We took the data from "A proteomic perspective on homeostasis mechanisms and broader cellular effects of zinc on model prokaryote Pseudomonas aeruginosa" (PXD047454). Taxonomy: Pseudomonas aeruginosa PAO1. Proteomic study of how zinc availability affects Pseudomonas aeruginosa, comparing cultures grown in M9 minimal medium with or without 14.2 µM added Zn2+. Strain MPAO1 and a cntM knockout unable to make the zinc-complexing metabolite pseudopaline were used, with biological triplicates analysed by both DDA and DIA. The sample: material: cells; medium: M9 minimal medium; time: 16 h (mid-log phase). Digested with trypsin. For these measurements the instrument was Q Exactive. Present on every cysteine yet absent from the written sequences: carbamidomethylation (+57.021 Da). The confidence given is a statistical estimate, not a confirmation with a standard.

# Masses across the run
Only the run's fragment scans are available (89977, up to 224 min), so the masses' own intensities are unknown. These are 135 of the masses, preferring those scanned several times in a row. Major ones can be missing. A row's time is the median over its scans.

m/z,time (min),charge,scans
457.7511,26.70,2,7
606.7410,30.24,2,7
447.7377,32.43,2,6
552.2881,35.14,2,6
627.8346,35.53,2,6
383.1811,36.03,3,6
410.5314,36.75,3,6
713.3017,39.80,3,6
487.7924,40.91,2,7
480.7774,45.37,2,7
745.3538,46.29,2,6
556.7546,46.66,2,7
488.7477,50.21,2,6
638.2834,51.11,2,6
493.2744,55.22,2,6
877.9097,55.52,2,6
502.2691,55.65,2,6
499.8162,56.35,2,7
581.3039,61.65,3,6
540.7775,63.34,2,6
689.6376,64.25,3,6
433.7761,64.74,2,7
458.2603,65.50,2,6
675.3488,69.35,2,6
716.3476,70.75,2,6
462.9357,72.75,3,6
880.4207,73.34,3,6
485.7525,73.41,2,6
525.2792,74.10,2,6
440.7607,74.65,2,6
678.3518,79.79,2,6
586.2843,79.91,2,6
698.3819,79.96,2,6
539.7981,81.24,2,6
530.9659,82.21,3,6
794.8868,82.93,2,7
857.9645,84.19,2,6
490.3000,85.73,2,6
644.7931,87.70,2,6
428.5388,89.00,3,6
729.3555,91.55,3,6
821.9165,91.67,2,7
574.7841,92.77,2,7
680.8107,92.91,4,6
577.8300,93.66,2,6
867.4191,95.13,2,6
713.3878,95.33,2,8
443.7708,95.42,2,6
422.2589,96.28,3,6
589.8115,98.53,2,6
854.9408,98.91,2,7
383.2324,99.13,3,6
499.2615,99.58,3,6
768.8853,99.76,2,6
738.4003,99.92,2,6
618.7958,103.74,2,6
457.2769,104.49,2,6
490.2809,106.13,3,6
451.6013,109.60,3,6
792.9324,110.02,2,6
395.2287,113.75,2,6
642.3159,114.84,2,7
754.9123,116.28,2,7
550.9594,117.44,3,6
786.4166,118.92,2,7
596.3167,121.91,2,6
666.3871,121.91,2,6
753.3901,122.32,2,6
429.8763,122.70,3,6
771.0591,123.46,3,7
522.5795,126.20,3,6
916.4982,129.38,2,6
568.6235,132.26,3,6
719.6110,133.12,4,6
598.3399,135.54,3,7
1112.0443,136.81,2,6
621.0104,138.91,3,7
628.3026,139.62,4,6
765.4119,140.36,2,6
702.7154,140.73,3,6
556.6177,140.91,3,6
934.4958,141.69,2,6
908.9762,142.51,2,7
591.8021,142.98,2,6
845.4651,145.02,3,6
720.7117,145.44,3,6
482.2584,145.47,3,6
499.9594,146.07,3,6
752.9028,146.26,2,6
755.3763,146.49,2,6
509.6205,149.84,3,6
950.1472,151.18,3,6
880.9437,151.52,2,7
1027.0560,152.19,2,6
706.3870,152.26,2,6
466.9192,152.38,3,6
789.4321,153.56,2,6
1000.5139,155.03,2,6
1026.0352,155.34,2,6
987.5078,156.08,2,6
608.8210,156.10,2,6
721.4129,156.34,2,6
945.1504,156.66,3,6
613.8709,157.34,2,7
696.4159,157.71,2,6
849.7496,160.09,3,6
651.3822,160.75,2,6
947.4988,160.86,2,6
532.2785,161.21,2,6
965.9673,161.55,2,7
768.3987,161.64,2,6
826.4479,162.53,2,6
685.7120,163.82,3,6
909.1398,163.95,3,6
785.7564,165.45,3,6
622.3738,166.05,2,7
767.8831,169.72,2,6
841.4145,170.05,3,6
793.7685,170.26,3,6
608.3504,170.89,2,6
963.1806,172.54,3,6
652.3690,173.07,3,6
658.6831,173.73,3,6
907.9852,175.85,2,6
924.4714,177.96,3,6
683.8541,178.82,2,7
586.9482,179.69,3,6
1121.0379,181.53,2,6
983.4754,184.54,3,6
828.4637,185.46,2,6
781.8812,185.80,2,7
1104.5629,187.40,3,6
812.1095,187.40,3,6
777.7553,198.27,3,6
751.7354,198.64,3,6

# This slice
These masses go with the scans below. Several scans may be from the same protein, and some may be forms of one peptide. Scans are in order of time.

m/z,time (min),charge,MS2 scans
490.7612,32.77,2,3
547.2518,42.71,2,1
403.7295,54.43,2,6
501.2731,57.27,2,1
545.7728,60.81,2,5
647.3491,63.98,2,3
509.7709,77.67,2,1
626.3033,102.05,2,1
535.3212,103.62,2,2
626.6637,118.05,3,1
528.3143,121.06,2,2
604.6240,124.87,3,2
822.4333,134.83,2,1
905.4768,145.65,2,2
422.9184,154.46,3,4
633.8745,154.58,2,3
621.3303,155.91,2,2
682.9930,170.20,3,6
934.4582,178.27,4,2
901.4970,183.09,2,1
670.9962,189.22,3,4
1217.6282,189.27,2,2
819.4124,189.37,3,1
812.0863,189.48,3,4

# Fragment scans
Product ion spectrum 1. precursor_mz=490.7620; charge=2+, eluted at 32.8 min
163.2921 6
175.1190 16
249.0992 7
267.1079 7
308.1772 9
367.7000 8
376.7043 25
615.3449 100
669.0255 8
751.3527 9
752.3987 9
What each peak is: 175.1190 [y1 +R]; 615.3449 [y5]; 308.1772 [y5++]; 752.3987 [y6 +H]; 376.7043 [y6++]; 367.7000 [y6-H2O++]; 249.0992 [EH-H2O internal]; 267.1079 [EH internal]
Top candidate: VEHPELTR (90%)
Source protein: Thiol:disulfide interchange protein DsbE (dsbE, Q9I3N1)

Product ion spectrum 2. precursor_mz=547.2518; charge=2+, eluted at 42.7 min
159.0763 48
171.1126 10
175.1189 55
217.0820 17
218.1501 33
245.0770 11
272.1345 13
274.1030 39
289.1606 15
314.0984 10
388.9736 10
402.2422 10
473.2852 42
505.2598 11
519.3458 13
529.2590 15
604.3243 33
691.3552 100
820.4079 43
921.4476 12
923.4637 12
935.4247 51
What each peak is: 175.1189 [y1 +R]; 289.1606 [y2 +N]; 402.2422 [y3 +I]; 473.2852 [y4 +A]; 604.3243 [y5 +M]; 691.3552 [y6 +S]; 935.4247 [y8 +DE]; 159.0763 [b2 +SA]; 274.1030 [b3 +D]; 272.1345 [y2-NH3]; 217.0820 [ES internal]; 245.0770 [DE internal]
Top candidate: SADESMAINR (99%)
Source protein: MBL fold metallo-hydrolase (PA3614, Q9HY12)

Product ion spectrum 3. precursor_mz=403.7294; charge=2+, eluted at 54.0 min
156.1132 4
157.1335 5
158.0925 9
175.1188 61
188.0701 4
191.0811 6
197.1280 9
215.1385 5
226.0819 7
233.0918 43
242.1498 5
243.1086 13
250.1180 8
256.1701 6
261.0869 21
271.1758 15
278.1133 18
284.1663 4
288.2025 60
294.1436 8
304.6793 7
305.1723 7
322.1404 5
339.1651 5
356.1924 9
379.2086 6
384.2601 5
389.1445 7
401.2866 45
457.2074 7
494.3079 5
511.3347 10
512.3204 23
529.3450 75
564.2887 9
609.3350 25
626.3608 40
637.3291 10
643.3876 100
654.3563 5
What each peak is: 175.1188 [y1 +R]; 288.2025 [y2 +L]; 243.1086 [b3 +ANG]; 356.1924 [b4 +I]; 271.1758 [y2-NH3]; 226.0819 [b3-NH3]; 339.1651 [b4-NH3]; 158.0925 [a2]
Top candidate: ANGIYLR (40%)
Source protein: MBL fold metallo-hydrolase (PA3614, Q9HY12), if the peptide is right

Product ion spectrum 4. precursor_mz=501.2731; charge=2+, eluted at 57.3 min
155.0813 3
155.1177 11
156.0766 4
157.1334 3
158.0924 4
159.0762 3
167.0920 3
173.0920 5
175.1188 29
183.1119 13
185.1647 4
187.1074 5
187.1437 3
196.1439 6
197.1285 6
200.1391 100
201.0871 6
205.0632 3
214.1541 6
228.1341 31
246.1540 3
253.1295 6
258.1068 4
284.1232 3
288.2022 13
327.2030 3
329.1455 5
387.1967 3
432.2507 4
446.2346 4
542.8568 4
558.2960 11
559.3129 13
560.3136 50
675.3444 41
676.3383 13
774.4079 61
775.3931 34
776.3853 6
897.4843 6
What each peak is: 175.1188 [y1 +R]; 432.2507 [y4 +SAV]; 560.3136 [y6 +GA]; 675.3444 [y7 +D]; 774.4079 [y8 +V]; 228.1341 [b2 +NI]; 327.2030 [b3 +V]; 158.0924 [y1-NH3]; 200.1391 [a2]; 159.0762 [AS internal]
Top candidate: NIVDGASAVR (99%)
Source protein: MBL fold metallo-hydrolase (PA3614, Q9HY12)

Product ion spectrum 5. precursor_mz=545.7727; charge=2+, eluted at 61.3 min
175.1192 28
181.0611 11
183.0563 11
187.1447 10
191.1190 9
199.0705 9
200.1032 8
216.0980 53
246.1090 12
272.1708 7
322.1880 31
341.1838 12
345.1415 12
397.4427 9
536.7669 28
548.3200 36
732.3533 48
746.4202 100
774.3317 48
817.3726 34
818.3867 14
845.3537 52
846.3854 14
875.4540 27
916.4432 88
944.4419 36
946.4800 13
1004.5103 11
What each peak is: no assignments
Top candidate: no confident match

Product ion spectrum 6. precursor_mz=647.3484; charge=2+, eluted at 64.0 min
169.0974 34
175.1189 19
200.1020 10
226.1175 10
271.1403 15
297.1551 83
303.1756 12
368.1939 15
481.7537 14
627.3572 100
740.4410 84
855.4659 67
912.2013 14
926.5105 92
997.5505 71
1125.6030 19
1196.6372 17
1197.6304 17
What each peak is: 175.1189 [y1 +R]; 303.1756 [y2 +Q]; 627.3572 [y5 +PQV]; 740.4410 [y6 +L]; 855.4659 [y7 +D]; 926.5105 [y8 +A]; 997.5505 [y9 +A]; 1125.6030 [y10 +Q]; 1196.6372 [y11 +A]; 169.0974 [b2 +PA]; 297.1551 [b3 +Q]; 368.1939 [b4 +A]; 200.1020 [AQ internal]; 226.1175 [PQ internal]; 271.1403 [AQA internal]; 1197.6304 [y11 iso1]
Top candidate: PAQAADLPQVQR (99%)
Source protein: Arginine N-succinyltransferase subunit alpha (astA, P80357)

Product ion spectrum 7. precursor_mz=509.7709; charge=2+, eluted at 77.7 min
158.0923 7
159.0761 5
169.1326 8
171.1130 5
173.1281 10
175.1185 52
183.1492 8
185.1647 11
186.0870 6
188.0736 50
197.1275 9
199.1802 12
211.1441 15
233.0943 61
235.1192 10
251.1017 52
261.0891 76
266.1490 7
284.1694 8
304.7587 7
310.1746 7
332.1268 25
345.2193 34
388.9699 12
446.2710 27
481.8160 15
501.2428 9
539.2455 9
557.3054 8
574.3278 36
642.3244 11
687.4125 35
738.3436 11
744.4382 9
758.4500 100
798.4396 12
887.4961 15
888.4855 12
What each peak is: 175.1185 [y1 +R]; 446.2710 [y4 +SAI]; 574.3278 [y5 +Q]; 687.4125 [y6 +L]; 758.4500 [y7 +A]; 887.4961 [y8 +E]; 261.0891 [b2 +ME]; 332.1268 [b3 +A]; 158.0923 [y1-NH3]; 557.3054 [y5-NH3]; 233.0943 [a2]; 159.0761 [SA internal]
Top candidate: MEALQSAIR (99%)
Source protein: MBL fold metallo-hydrolase (PA3614, Q9HY12)

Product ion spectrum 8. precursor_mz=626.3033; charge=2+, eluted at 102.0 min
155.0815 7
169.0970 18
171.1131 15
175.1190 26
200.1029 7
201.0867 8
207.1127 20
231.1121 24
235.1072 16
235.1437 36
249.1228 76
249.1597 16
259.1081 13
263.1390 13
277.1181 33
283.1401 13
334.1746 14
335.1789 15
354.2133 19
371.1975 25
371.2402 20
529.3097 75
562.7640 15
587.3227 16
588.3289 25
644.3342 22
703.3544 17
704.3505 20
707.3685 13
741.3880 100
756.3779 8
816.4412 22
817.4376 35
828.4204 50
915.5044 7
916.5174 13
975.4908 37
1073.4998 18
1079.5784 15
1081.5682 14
What each peak is: 175.1190 [y1 +R]; 371.2402 [y3 +PV]; 529.3097 [y5 +SA]; 644.3342 [y6 +D]; 741.3880 [y7 +P]; 371.1975 [y7++]; 828.4204 [y8 +S]; 975.4908 [y9 +F]; 277.1181 [b2 +EF]; 354.2133 [y3-NH3]; 259.1081 [b2-H2O]; 249.1228 [a2]; 169.0970 [AP internal]; 207.1127 [FS-CO internal]; 235.1072 [FS internal]
Top candidate: EFFSPDSAPVR (99%)
Source protein: Riboflavin biosynthesis protein (ribF, Q9HVM3)

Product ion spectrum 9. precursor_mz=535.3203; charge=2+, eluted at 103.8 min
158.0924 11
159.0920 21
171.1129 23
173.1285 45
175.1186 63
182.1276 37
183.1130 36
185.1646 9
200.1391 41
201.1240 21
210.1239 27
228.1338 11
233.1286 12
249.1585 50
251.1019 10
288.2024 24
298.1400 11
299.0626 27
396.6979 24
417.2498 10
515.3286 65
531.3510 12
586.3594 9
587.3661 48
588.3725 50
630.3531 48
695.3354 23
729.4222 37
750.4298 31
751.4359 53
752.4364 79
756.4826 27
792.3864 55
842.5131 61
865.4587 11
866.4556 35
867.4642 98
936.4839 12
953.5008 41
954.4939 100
What each peak is: 175.1186 [y1 +R]; 515.3286 [y5]; 630.3531 [y6 +D]; 729.4222 [y7 +V]; 842.5131 [y8 +L]; 228.1338 [b2 +QV]; 158.0924 [y1-NH3]; 210.1239 [b2-H2O]; 200.1391 [a2]
Top candidate: QVLVDGLAVR (99%)
Source protein: Riboflavin biosynthesis protein (ribF, Q9HVM3)

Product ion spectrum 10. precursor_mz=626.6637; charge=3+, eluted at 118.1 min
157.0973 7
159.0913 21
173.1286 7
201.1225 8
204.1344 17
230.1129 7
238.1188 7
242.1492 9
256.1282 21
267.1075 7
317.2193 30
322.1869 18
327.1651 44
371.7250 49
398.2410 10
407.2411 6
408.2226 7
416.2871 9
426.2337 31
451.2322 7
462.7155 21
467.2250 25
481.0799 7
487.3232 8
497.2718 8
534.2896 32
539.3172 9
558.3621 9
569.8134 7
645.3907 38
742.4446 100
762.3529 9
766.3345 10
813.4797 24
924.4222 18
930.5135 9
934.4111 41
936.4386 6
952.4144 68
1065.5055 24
What each peak is: 204.1344 [y2 +GK]; 317.2193 [y3 +I]; 416.2871 [y4 +V]; 487.3232 [y5 +A]; 558.3621 [y6 +A]; 645.3907 [y7 +S]; 742.4446 [y8 +P]; 371.7250 [y8++]; 813.4797 [y9 +A]; 407.2411 [y9++]; 467.2250 [b4]; 766.3345 [b7 +PDS]; 952.4144 [b8 +W]; 1065.5055 [b9 +I]; 398.2410 [y9-H2O++]; 934.4111 [b8-H2O]; 201.1225 [a2]; 924.4222 [a8]; 230.1129 [SAA internal]; 238.1188 [APS-H2O internal]; 242.1492 [AAV internal]; 256.1282 [APS internal]; 327.1651 [APSA internal]; 426.2337 [PSAAV internal]; 539.3172 [PSAAVI internal]; 159.0913 [Imm-W]
Top candidate: VETHPDSWIAPSAAVIGK (99%)
Source protein: Uncharacterized protein PA3753 (PA3753, P40882)

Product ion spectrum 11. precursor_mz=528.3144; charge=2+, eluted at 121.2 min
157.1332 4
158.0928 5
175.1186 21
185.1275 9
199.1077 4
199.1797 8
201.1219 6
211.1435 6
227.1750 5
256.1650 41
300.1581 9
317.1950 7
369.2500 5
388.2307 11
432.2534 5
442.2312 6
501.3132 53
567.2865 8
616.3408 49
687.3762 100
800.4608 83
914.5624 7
What each peak is: 175.1186 [y1 +R]; 317.1950 [y3 +AA]; 388.2307 [y4 +A]; 501.3132 [y5 +I]; 616.3408 [y6 +D]; 687.3762 [y7 +A]; 800.4608 [y8 +L]; 256.1650 [b3 +AAI]; 369.2500 [b4 +L]; 158.0928 [y1-NH3]; 300.1581 [y6-NH3++]; 157.1332 [AI-CO internal]; 185.1275 [AI internal]; 199.1797 [IL-CO internal]; 227.1750 [IL internal]
Top candidate: AAILADIAAAR (99%)
Source protein: Riboflavin biosynthesis protein (ribF, Q9HVM3)

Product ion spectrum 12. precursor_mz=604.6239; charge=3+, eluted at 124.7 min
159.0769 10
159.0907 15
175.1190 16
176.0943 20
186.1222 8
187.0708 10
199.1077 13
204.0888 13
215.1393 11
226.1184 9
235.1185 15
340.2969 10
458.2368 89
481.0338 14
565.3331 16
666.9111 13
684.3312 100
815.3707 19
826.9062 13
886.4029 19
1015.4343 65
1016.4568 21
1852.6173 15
What each peak is: 175.1190 [y1 +R]; 458.2368 [y4 +PGE]; 684.3312 [y6 +PE]; 815.3707 [b6]; 886.4029 [b7 +A]; 1015.4343 [b8 +E]; 159.0769 [DA-CO internal]; 187.0708 [DA internal]; 159.0907 [Imm-W]
Top candidate: ERLDWDAEIPEPGER (90%)
Source protein: MBL fold metallo-hydrolase (PA3614, Q9HY12)

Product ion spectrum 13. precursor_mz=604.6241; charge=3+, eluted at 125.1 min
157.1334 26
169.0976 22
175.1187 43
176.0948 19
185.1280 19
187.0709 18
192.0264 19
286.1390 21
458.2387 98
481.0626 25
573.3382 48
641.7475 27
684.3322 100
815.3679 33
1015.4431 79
Same precursor as scan 12 and at about the same time. Shared peaks include scan 12's b6, b8, y1, y4 and y6.
What each peak is: 175.1187 [y1 +R]; 458.2387 [y4 +PGE]; 684.3322 [y6 +PE]; 815.3679 [b6]; 1015.4431 [b8 +AE]; 187.0709 [DA internal]
Top candidate: ERLDWDAEIPEPGER (90%)
Source protein: MBL fold metallo-hydrolase (PA3614, Q9HY12)

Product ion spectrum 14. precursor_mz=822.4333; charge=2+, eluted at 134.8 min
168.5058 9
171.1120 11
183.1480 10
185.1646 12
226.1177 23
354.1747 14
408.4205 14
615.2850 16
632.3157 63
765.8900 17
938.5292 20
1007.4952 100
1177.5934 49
What each peak is: 632.3157 [y6]; 1007.4952 [y9 +FLD]; 1177.5934 [y11 +AV]; 765.8900 [y14++ +PQQ]; 615.2850 [y6-NH3]; 183.1480 [a2]; 171.1120 [AV internal]; 226.1177 [PQ internal]; 354.1747 [PQQ internal]
Top candidate: LPQQAVFLDSPMAAR (90%)
Source protein: MBL fold metallo-hydrolase (PA3614, Q9HY12)

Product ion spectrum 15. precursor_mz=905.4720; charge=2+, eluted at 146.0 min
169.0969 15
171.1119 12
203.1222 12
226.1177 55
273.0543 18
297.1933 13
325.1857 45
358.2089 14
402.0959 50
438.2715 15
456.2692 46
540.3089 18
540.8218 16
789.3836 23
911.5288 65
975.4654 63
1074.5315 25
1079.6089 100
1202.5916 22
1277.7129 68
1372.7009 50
What each peak is: no assignments
Top candidate: no reliable match

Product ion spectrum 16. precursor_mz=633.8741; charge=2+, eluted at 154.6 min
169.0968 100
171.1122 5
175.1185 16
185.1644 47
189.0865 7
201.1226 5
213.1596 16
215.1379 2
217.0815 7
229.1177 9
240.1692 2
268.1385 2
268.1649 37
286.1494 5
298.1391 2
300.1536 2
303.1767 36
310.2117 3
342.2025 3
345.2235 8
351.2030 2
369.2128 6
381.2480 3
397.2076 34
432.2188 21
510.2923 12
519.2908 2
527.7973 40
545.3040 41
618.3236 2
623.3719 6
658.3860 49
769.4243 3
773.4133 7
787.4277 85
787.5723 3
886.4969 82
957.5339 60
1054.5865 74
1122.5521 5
What each peak is: 175.1185 [y1 +R]; 303.1767 [y2 +Q]; 432.2188 [y3 +E]; 545.3040 [y4 +L]; 658.3860 [y5 +I]; 787.4277 [y6 +E]; 886.4969 [y7 +V]; 957.5339 [y8 +A]; 1054.5865 [y9 +P]; 527.7973 [y9++]; 213.1596 [b2 +VL]; 310.2117 [b3 +P]; 381.2480 [b4 +A]; 286.1494 [y2-NH3]; 769.4243 [y6-H2O]; 185.1644 [a2]; 169.0968 [PA internal]; 171.1122 [AV internal]; 201.1226 [VE-CO internal]; 229.1177 [VE internal]; 268.1649 [PAV internal]; 300.1536 [AVE internal]; 342.2025 [VEI internal]; 397.2076 [PAVE internal]; 510.2923 [PAVEI internal]; 623.3719 [PAVEIL internal]
Top candidate: VLPAVEILEQR (99%)
Source protein: Phosphoglycerate kinase (pgk, Q9I5Y4)

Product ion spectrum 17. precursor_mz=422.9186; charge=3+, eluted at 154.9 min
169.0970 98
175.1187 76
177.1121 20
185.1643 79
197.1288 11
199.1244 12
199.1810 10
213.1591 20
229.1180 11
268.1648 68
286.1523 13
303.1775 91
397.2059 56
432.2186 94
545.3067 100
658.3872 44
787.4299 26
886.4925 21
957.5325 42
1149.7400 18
Same neutral mass as scan 16, at another charge and at about the same time. Recurring here: scan 16's y1, y2, y3, y4, y5, y6, y7 and y8.
What each peak is: 175.1187 [y1 +R]; 303.1775 [y2 +Q]; 432.2186 [y3 +E]; 545.3067 [y4 +L]; 658.3872 [y5 +I]; 787.4299 [y6 +E]; 886.4925 [y7 +V]; 957.5325 [y8 +A]; 213.1591 [b2 +VL]; 286.1523 [y2-NH3]; 185.1643 [a2]; 169.0970 [PA internal]; 229.1180 [VE internal]; 268.1648 [PAV internal]; 397.2059 [PAVE internal]
Top candidate: VLPAVEILEQR (99%)
Source protein: Phosphoglycerate kinase (pgk, Q9I5Y4)

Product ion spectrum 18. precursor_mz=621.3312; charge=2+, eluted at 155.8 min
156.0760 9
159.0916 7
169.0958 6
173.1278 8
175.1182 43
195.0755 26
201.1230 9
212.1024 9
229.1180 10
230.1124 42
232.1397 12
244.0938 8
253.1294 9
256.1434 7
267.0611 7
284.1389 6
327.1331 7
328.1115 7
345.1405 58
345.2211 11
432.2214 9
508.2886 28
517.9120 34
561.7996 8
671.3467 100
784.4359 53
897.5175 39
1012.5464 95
What each peak is: 175.1182 [y1 +R]; 232.1397 [y2 +G]; 345.2211 [y3 +L]; 508.2886 [y4 +Y]; 671.3467 [y5 +Y]; 784.4359 [y6 +L]; 897.5175 [y7 +L]; 1012.5464 [y8 +D]; 230.1124 [b2 +TQ]; 345.1405 [b3 +D]; 561.7996 [y9-H2O++]; 212.1024 [b2-H2O]; 327.1331 [b3-H2O]; 328.1115 [b3-NH3]; 201.1230 [DL-CO internal]; 229.1180 [DL internal]; 244.0938 [QD internal]
Top candidate: TQDLLYYLGR (99%)
Source protein: MBL fold metallo-hydrolase (PA3614, Q9HY12)

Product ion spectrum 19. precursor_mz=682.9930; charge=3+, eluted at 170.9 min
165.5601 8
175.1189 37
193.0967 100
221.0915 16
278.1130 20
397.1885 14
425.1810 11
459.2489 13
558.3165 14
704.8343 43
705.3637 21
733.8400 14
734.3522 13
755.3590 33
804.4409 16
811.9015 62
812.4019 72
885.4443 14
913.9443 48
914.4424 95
What each peak is: no assignments
Top candidate: unknown

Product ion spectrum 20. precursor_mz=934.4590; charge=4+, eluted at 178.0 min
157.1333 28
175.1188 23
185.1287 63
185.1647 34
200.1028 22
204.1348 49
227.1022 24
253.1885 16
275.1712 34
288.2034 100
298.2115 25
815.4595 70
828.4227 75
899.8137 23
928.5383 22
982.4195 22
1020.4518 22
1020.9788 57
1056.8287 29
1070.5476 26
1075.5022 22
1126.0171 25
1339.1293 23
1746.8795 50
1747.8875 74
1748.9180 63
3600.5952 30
What each peak is: no assignments
Top candidate: no reliable match

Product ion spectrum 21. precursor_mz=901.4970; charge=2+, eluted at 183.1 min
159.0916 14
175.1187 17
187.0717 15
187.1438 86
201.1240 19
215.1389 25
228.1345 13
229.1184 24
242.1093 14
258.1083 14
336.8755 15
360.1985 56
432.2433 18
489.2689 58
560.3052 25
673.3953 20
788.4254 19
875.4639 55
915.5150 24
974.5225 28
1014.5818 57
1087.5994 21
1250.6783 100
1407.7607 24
What each peak is: 175.1187 [y1 +R]; 360.1985 [y3 +GQ]; 788.4254 [y7]; 875.4639 [y8 +S]; 974.5225 [y9 +V]; 1087.5994 [y10 +L]; 1250.6783 [y11 +Y]; 1014.5818 [b10]; 187.1438 [TL-CO internal]; 215.1389 [TL internal]; 228.1345 [LN internal]
Top candidate: APLNGVYLVSTLVDGQR (90%)
Source protein: Riboflavin biosynthesis protein (ribF, Q9HVM3)

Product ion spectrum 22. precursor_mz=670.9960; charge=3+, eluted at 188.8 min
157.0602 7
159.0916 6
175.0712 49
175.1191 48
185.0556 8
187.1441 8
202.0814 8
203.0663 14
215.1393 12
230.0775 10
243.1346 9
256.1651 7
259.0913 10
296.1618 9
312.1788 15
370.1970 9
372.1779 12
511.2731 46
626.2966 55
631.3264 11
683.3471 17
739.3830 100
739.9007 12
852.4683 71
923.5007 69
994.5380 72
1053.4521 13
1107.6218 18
What each peak is: 175.1191 [y1 +R]; 312.1788 [y2 +H]; 511.2731 [y4 +QA]; 626.2966 [y5 +D]; 739.3830 [y6 +L]; 370.1970 [y6++]; 852.4683 [y7 +I]; 923.5007 [y8 +A]; 994.5380 [y9 +A]; 1107.6218 [y10 +L]; 683.3471 [y12++ +EE]; 739.9007 [y13++ +L]; 203.0663 [b2 +DS]; 185.0556 [b2-H2O]; 175.0712 [a2]; 187.1441 [TL-CO internal]; 202.0814 [SN internal]; 215.1393 [TL internal]; 230.0775 [ND internal]; 243.1346 [LE internal]; 256.1651 [LAA internal]; 259.0913 [EE internal]; 372.1779 [LEE internal]
Top candidate: DSNDTLEELAAILDQAHR (99%)
Source protein: MBL fold metallo-hydrolase (PA3614, Q9HY12)

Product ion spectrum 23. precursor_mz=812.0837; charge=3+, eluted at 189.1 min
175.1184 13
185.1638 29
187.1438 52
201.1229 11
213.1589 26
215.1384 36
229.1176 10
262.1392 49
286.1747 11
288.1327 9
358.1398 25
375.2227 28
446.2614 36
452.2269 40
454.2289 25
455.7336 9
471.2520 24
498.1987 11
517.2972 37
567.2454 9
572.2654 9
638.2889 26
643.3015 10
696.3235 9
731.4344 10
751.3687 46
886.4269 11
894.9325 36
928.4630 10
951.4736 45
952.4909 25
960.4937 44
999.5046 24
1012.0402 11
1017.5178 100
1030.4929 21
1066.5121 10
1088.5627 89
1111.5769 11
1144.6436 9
What each peak is: 262.1392 [y2 +DK]; 375.2227 [y3 +I]; 446.2614 [y4 +A]; 517.2972 [y5 +A]; 731.4344 [y7 +TL]; 960.4937 [y10 +GGD]; 1017.5178 [y11 +G]; 1088.5627 [y12 +A]; 215.1384 [b2 +TL]; 286.1747 [b3 +A]; 471.2520 [b5 +NA]; 928.4630 [b10]; 999.5046 [b11 +A]; 1066.5121 [y23-NH3++]; 454.2289 [b5-NH3]; 187.1438 [a2]; 201.1229 [SI internal]; 229.1176 [ID internal]
Top candidate: TLANAIADSAAFSIAGGGDTLAAIDK (99%)
Source protein: Phosphoglycerate kinase (pgk, Q9I5Y4)

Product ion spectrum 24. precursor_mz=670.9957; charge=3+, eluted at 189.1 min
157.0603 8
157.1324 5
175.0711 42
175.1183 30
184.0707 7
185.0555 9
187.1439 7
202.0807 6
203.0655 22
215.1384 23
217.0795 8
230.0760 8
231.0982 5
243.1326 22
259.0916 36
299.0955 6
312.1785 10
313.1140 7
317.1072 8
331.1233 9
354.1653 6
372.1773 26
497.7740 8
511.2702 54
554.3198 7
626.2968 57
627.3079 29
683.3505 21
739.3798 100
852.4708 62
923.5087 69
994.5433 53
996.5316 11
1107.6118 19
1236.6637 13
Same precursor as scan 22 and at about the same time. Shared peaks include that scan's y4, y5, y6, y7, y8, y9, y10 and y12++.
What each peak is: 175.1183 [y1 +R]; 312.1785 [y2 +H]; 511.2702 [y4 +QA]; 626.2968 [y5 +D]; 739.3798 [y6 +L]; 852.4708 [y7 +I]; 923.5087 [y8 +A]; 994.5433 [y9 +A]; 497.7740 [y9++]; 1107.6118 [y10 +L]; 554.3198 [y10++]; 1236.6637 [y11 +E]; 683.3505 [y12++ +E]; 203.0655 [b2 +DS]; 317.1072 [b3 +N]; 185.0555 [b2-H2O]; 299.0955 [b3-H2O]; 175.0711 [a2]; 184.0707 [SN-H2O internal]; 187.1439 [TL-CO internal]; 202.0807 [SN internal]; 215.1384 [TL internal]; 217.0795 [DT internal]; 230.0760 [ND internal]; 231.0982 [EE-CO internal]; 243.1326 [LE internal]; 259.0916 [EE internal]; 313.1140 [NDT-H2O internal]; 331.1233 [NDT internal]; 354.1653 [LEE-H2O internal]; 372.1773 [LEE internal]
Top candidate: DSNDTLEELAAILDQAHR (99%)
Source protein: MBL fold metallo-hydrolase (PA3614, Q9HY12)

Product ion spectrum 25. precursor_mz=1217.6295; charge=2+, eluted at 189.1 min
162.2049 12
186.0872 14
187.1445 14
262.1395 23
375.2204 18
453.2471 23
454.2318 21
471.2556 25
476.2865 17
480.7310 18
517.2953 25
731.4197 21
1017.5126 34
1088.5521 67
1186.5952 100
The same neutral mass as scan 23, at another charge and at about the same time. The peaks in common include scan 23's b5, y2, y3, y5, y7, y11 and y12.
What each peak is: 262.1395 [y2 +DK]; 375.2204 [y3 +I]; 517.2953 [y5 +AA]; 731.4197 [y7 +TL]; 1017.5126 [y11]; 1088.5521 [y12 +A]; 471.2556 [b5]; 453.2471 [b5-H2O]; 454.2318 [b5-NH3]; 187.1445 [a2]; 186.0872 [AN internal]
Top candidate: TLANAIADSAAFSIAGGGDTLAAIDK (90%)
Source protein: Phosphoglycerate kinase (pgk, Q9I5Y4)

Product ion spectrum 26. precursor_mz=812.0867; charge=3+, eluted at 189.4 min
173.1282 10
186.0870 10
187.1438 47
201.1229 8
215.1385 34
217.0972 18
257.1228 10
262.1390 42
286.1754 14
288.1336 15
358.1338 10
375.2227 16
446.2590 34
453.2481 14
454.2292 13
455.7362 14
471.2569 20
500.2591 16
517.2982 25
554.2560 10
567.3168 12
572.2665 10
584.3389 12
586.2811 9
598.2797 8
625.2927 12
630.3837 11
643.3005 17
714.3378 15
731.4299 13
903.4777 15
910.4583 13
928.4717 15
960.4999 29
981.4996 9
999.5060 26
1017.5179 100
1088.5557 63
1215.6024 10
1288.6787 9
Same neutral mass as scan 25, at another charge and at about the same time. Recurring here: scan 25's b5, y2, y3, y5, y7, y11 and y12.
What each peak is: 262.1390 [y2 +DK]; 375.2227 [y3 +I]; 446.2590 [y4 +A]; 517.2982 [y5 +A]; 630.3837 [y6 +L]; 731.4299 [y7 +T]; 903.4777 [y9 +GD]; 960.4999 [y10 +G]; 1017.5179 [y11 +G]; 1088.5557 [y12 +A]; 1288.6787 [y14 +SI]; 215.1385 [b2 +TL]; 286.1754 [b3 +A]; 471.2569 [b5 +NA]; 584.3389 [b6 +I]; 928.4717 [b10]; 999.5060 [b11 +A]; 500.2591 [y11-H2O++]; 453.2481 [b5-H2O]; 454.2292 [b5-NH3]; 567.3168 [b6-NH3]; 910.4583 [b10-H2O]; 981.4996 [b11-H2O]; 1215.6024 [b13-H2O]; 187.1438 [a2]; 173.1282 [SI-CO internal]; 186.0870 [AN internal]; 201.1229 [SI internal]; 257.1228 [ANA internal]
Top candidate: TLANAIADSAAFSIAGGGDTLAAIDK (99%)
Source protein: Phosphoglycerate kinase (pgk, Q9I5Y4)

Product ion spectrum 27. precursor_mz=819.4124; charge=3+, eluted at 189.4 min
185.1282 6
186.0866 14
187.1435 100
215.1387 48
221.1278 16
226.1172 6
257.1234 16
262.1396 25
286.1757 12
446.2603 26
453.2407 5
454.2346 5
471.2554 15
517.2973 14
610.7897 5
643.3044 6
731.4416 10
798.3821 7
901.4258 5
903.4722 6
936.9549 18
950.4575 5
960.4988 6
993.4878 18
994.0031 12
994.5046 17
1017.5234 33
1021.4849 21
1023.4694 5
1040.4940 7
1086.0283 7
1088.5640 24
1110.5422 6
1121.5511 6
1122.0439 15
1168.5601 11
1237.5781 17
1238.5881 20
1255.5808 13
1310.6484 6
Relative to scan 25, the neutral mass is about 21.97 Da heavier. The peaks in common include scan 25's b5, y2, y5, y11 and y12.
What each peak is: 262.1396 [y2 +DK]; 446.2603 [y4 +AI]; 517.2973 [y5 +A]; 731.4416 [y7 +TL]; 903.4722 [y9 +GD]; 960.4988 [y10 +G]; 1017.5234 [y11 +G]; 1088.5640 [y12 +A]; 901.4258 [y19++]; 936.9549 [y20++ +A]; 993.4878 [y21++ +I]; 1086.0283 [y23++ +NA]; 1121.5511 [y24++ +A]; 215.1387 [b2 +TL]; 286.1757 [b3 +A]; 471.2554 [b5 +NA]; 950.4575 [b10]; 1021.4849 [b11 +A]; 1168.5601 [b12 +F]; 1255.5808 [b13 +S]; 453.2407 [b5-H2O]; 454.2346 [b5-NH3]; 1237.5781 [b13-H2O]; 1238.5881 [b13-NH3]; 187.1435 [a2]; 185.1282 [LA internal]; 186.0866 [AN internal]; 257.1234 [ANA internal]; 1122.0439 [y24++ iso1]
Top candidate: TLANAIADSAAFSIAGGGDTLAAIDK plus a sodium ion in place of a proton (+21.982 Da), site not determined (90%)
Source protein: Phosphoglycerate kinase (pgk, Q9I5Y4)

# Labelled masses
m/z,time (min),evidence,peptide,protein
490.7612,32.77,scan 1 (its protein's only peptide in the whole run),VEHPELTR,dsbE (rests on one peptide)
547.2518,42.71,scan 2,SADESMAINR,MBL fold metallo-hydrolase (Q9HY12)
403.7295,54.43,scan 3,ANGIYLR (only a guess),"MBL fold metallo-hydrolase (Q9HY12), if the peptide is right"
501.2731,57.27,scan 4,NIVDGASAVR,MBL fold metallo-hydrolase (Q9HY12)
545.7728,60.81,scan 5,no label,-
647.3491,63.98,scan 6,PAQAADLPQVQR,astA
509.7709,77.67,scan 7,MEALQSAIR,MBL fold metallo-hydrolase (Q9HY12)
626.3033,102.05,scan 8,EFFSPDSAPVR,ribF
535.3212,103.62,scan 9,QVLVDGLAVR,ribF
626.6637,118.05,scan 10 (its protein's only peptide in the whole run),VETHPDSWIAPSAAVIGK,PA3753 (rests on one peptide)
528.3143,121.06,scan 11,AAILADIAAAR,ribF
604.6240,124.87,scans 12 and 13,ERLDWDAEIPEPGER,MBL fold metallo-hydrolase (Q9HY12)
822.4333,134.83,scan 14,LPQQAVFLDSPMAAR,MBL fold metallo-hydrolase (Q9HY12)
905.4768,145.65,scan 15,no label,-
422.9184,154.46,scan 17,VLPAVEILEQR,pgk
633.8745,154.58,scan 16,VLPAVEILEQR,pgk
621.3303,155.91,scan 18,TQDLLYYLGR,MBL fold metallo-hydrolase (Q9HY12)
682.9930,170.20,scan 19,no label,-
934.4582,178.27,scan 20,no label,-
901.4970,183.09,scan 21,APLNGVYLVSTLVDGQR,ribF
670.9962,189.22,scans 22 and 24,DSNDTLEELAAILDQAHR,MBL fold metallo-hydrolase (Q9HY12)
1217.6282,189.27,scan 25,TLANAIADSAAFSIAGGGDTLAAIDK,pgk
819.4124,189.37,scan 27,TLANAIADSAAFSIAGGGDTLAAIDK + a sodium ion in place of a proton (+21.982 Da) (site open),pgk
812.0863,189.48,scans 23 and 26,TLANAIADSAAFSIAGGGDTLAAIDK,pgk

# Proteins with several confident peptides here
- Scans 2, 4, 7, 12, 13, 14, 18, 22 and 24: 7 peptides of MBL fold metallo-hydrolase (PA3614, Q9HY12). These scans cover residues 223-240, 255-264, 271-285, 325-334, 382-391 and 441-464 of its 467 residues. Scan 3 may belong here too.
- Scans 8, 9, 11 and 21: 4 peptides of Riboflavin biosynthesis protein (ribF, Q9HVM3). These scans cover residues 60-70, 109-118, 218-234 and 293-303 of its 312 residues.
- Scans 16, 17, 23, 25, 26 and 27: 2 peptides of Phosphoglycerate kinase (pgk, Q9I5Y4). These scans cover residues 324-349 and 374-384 of its 387 residues.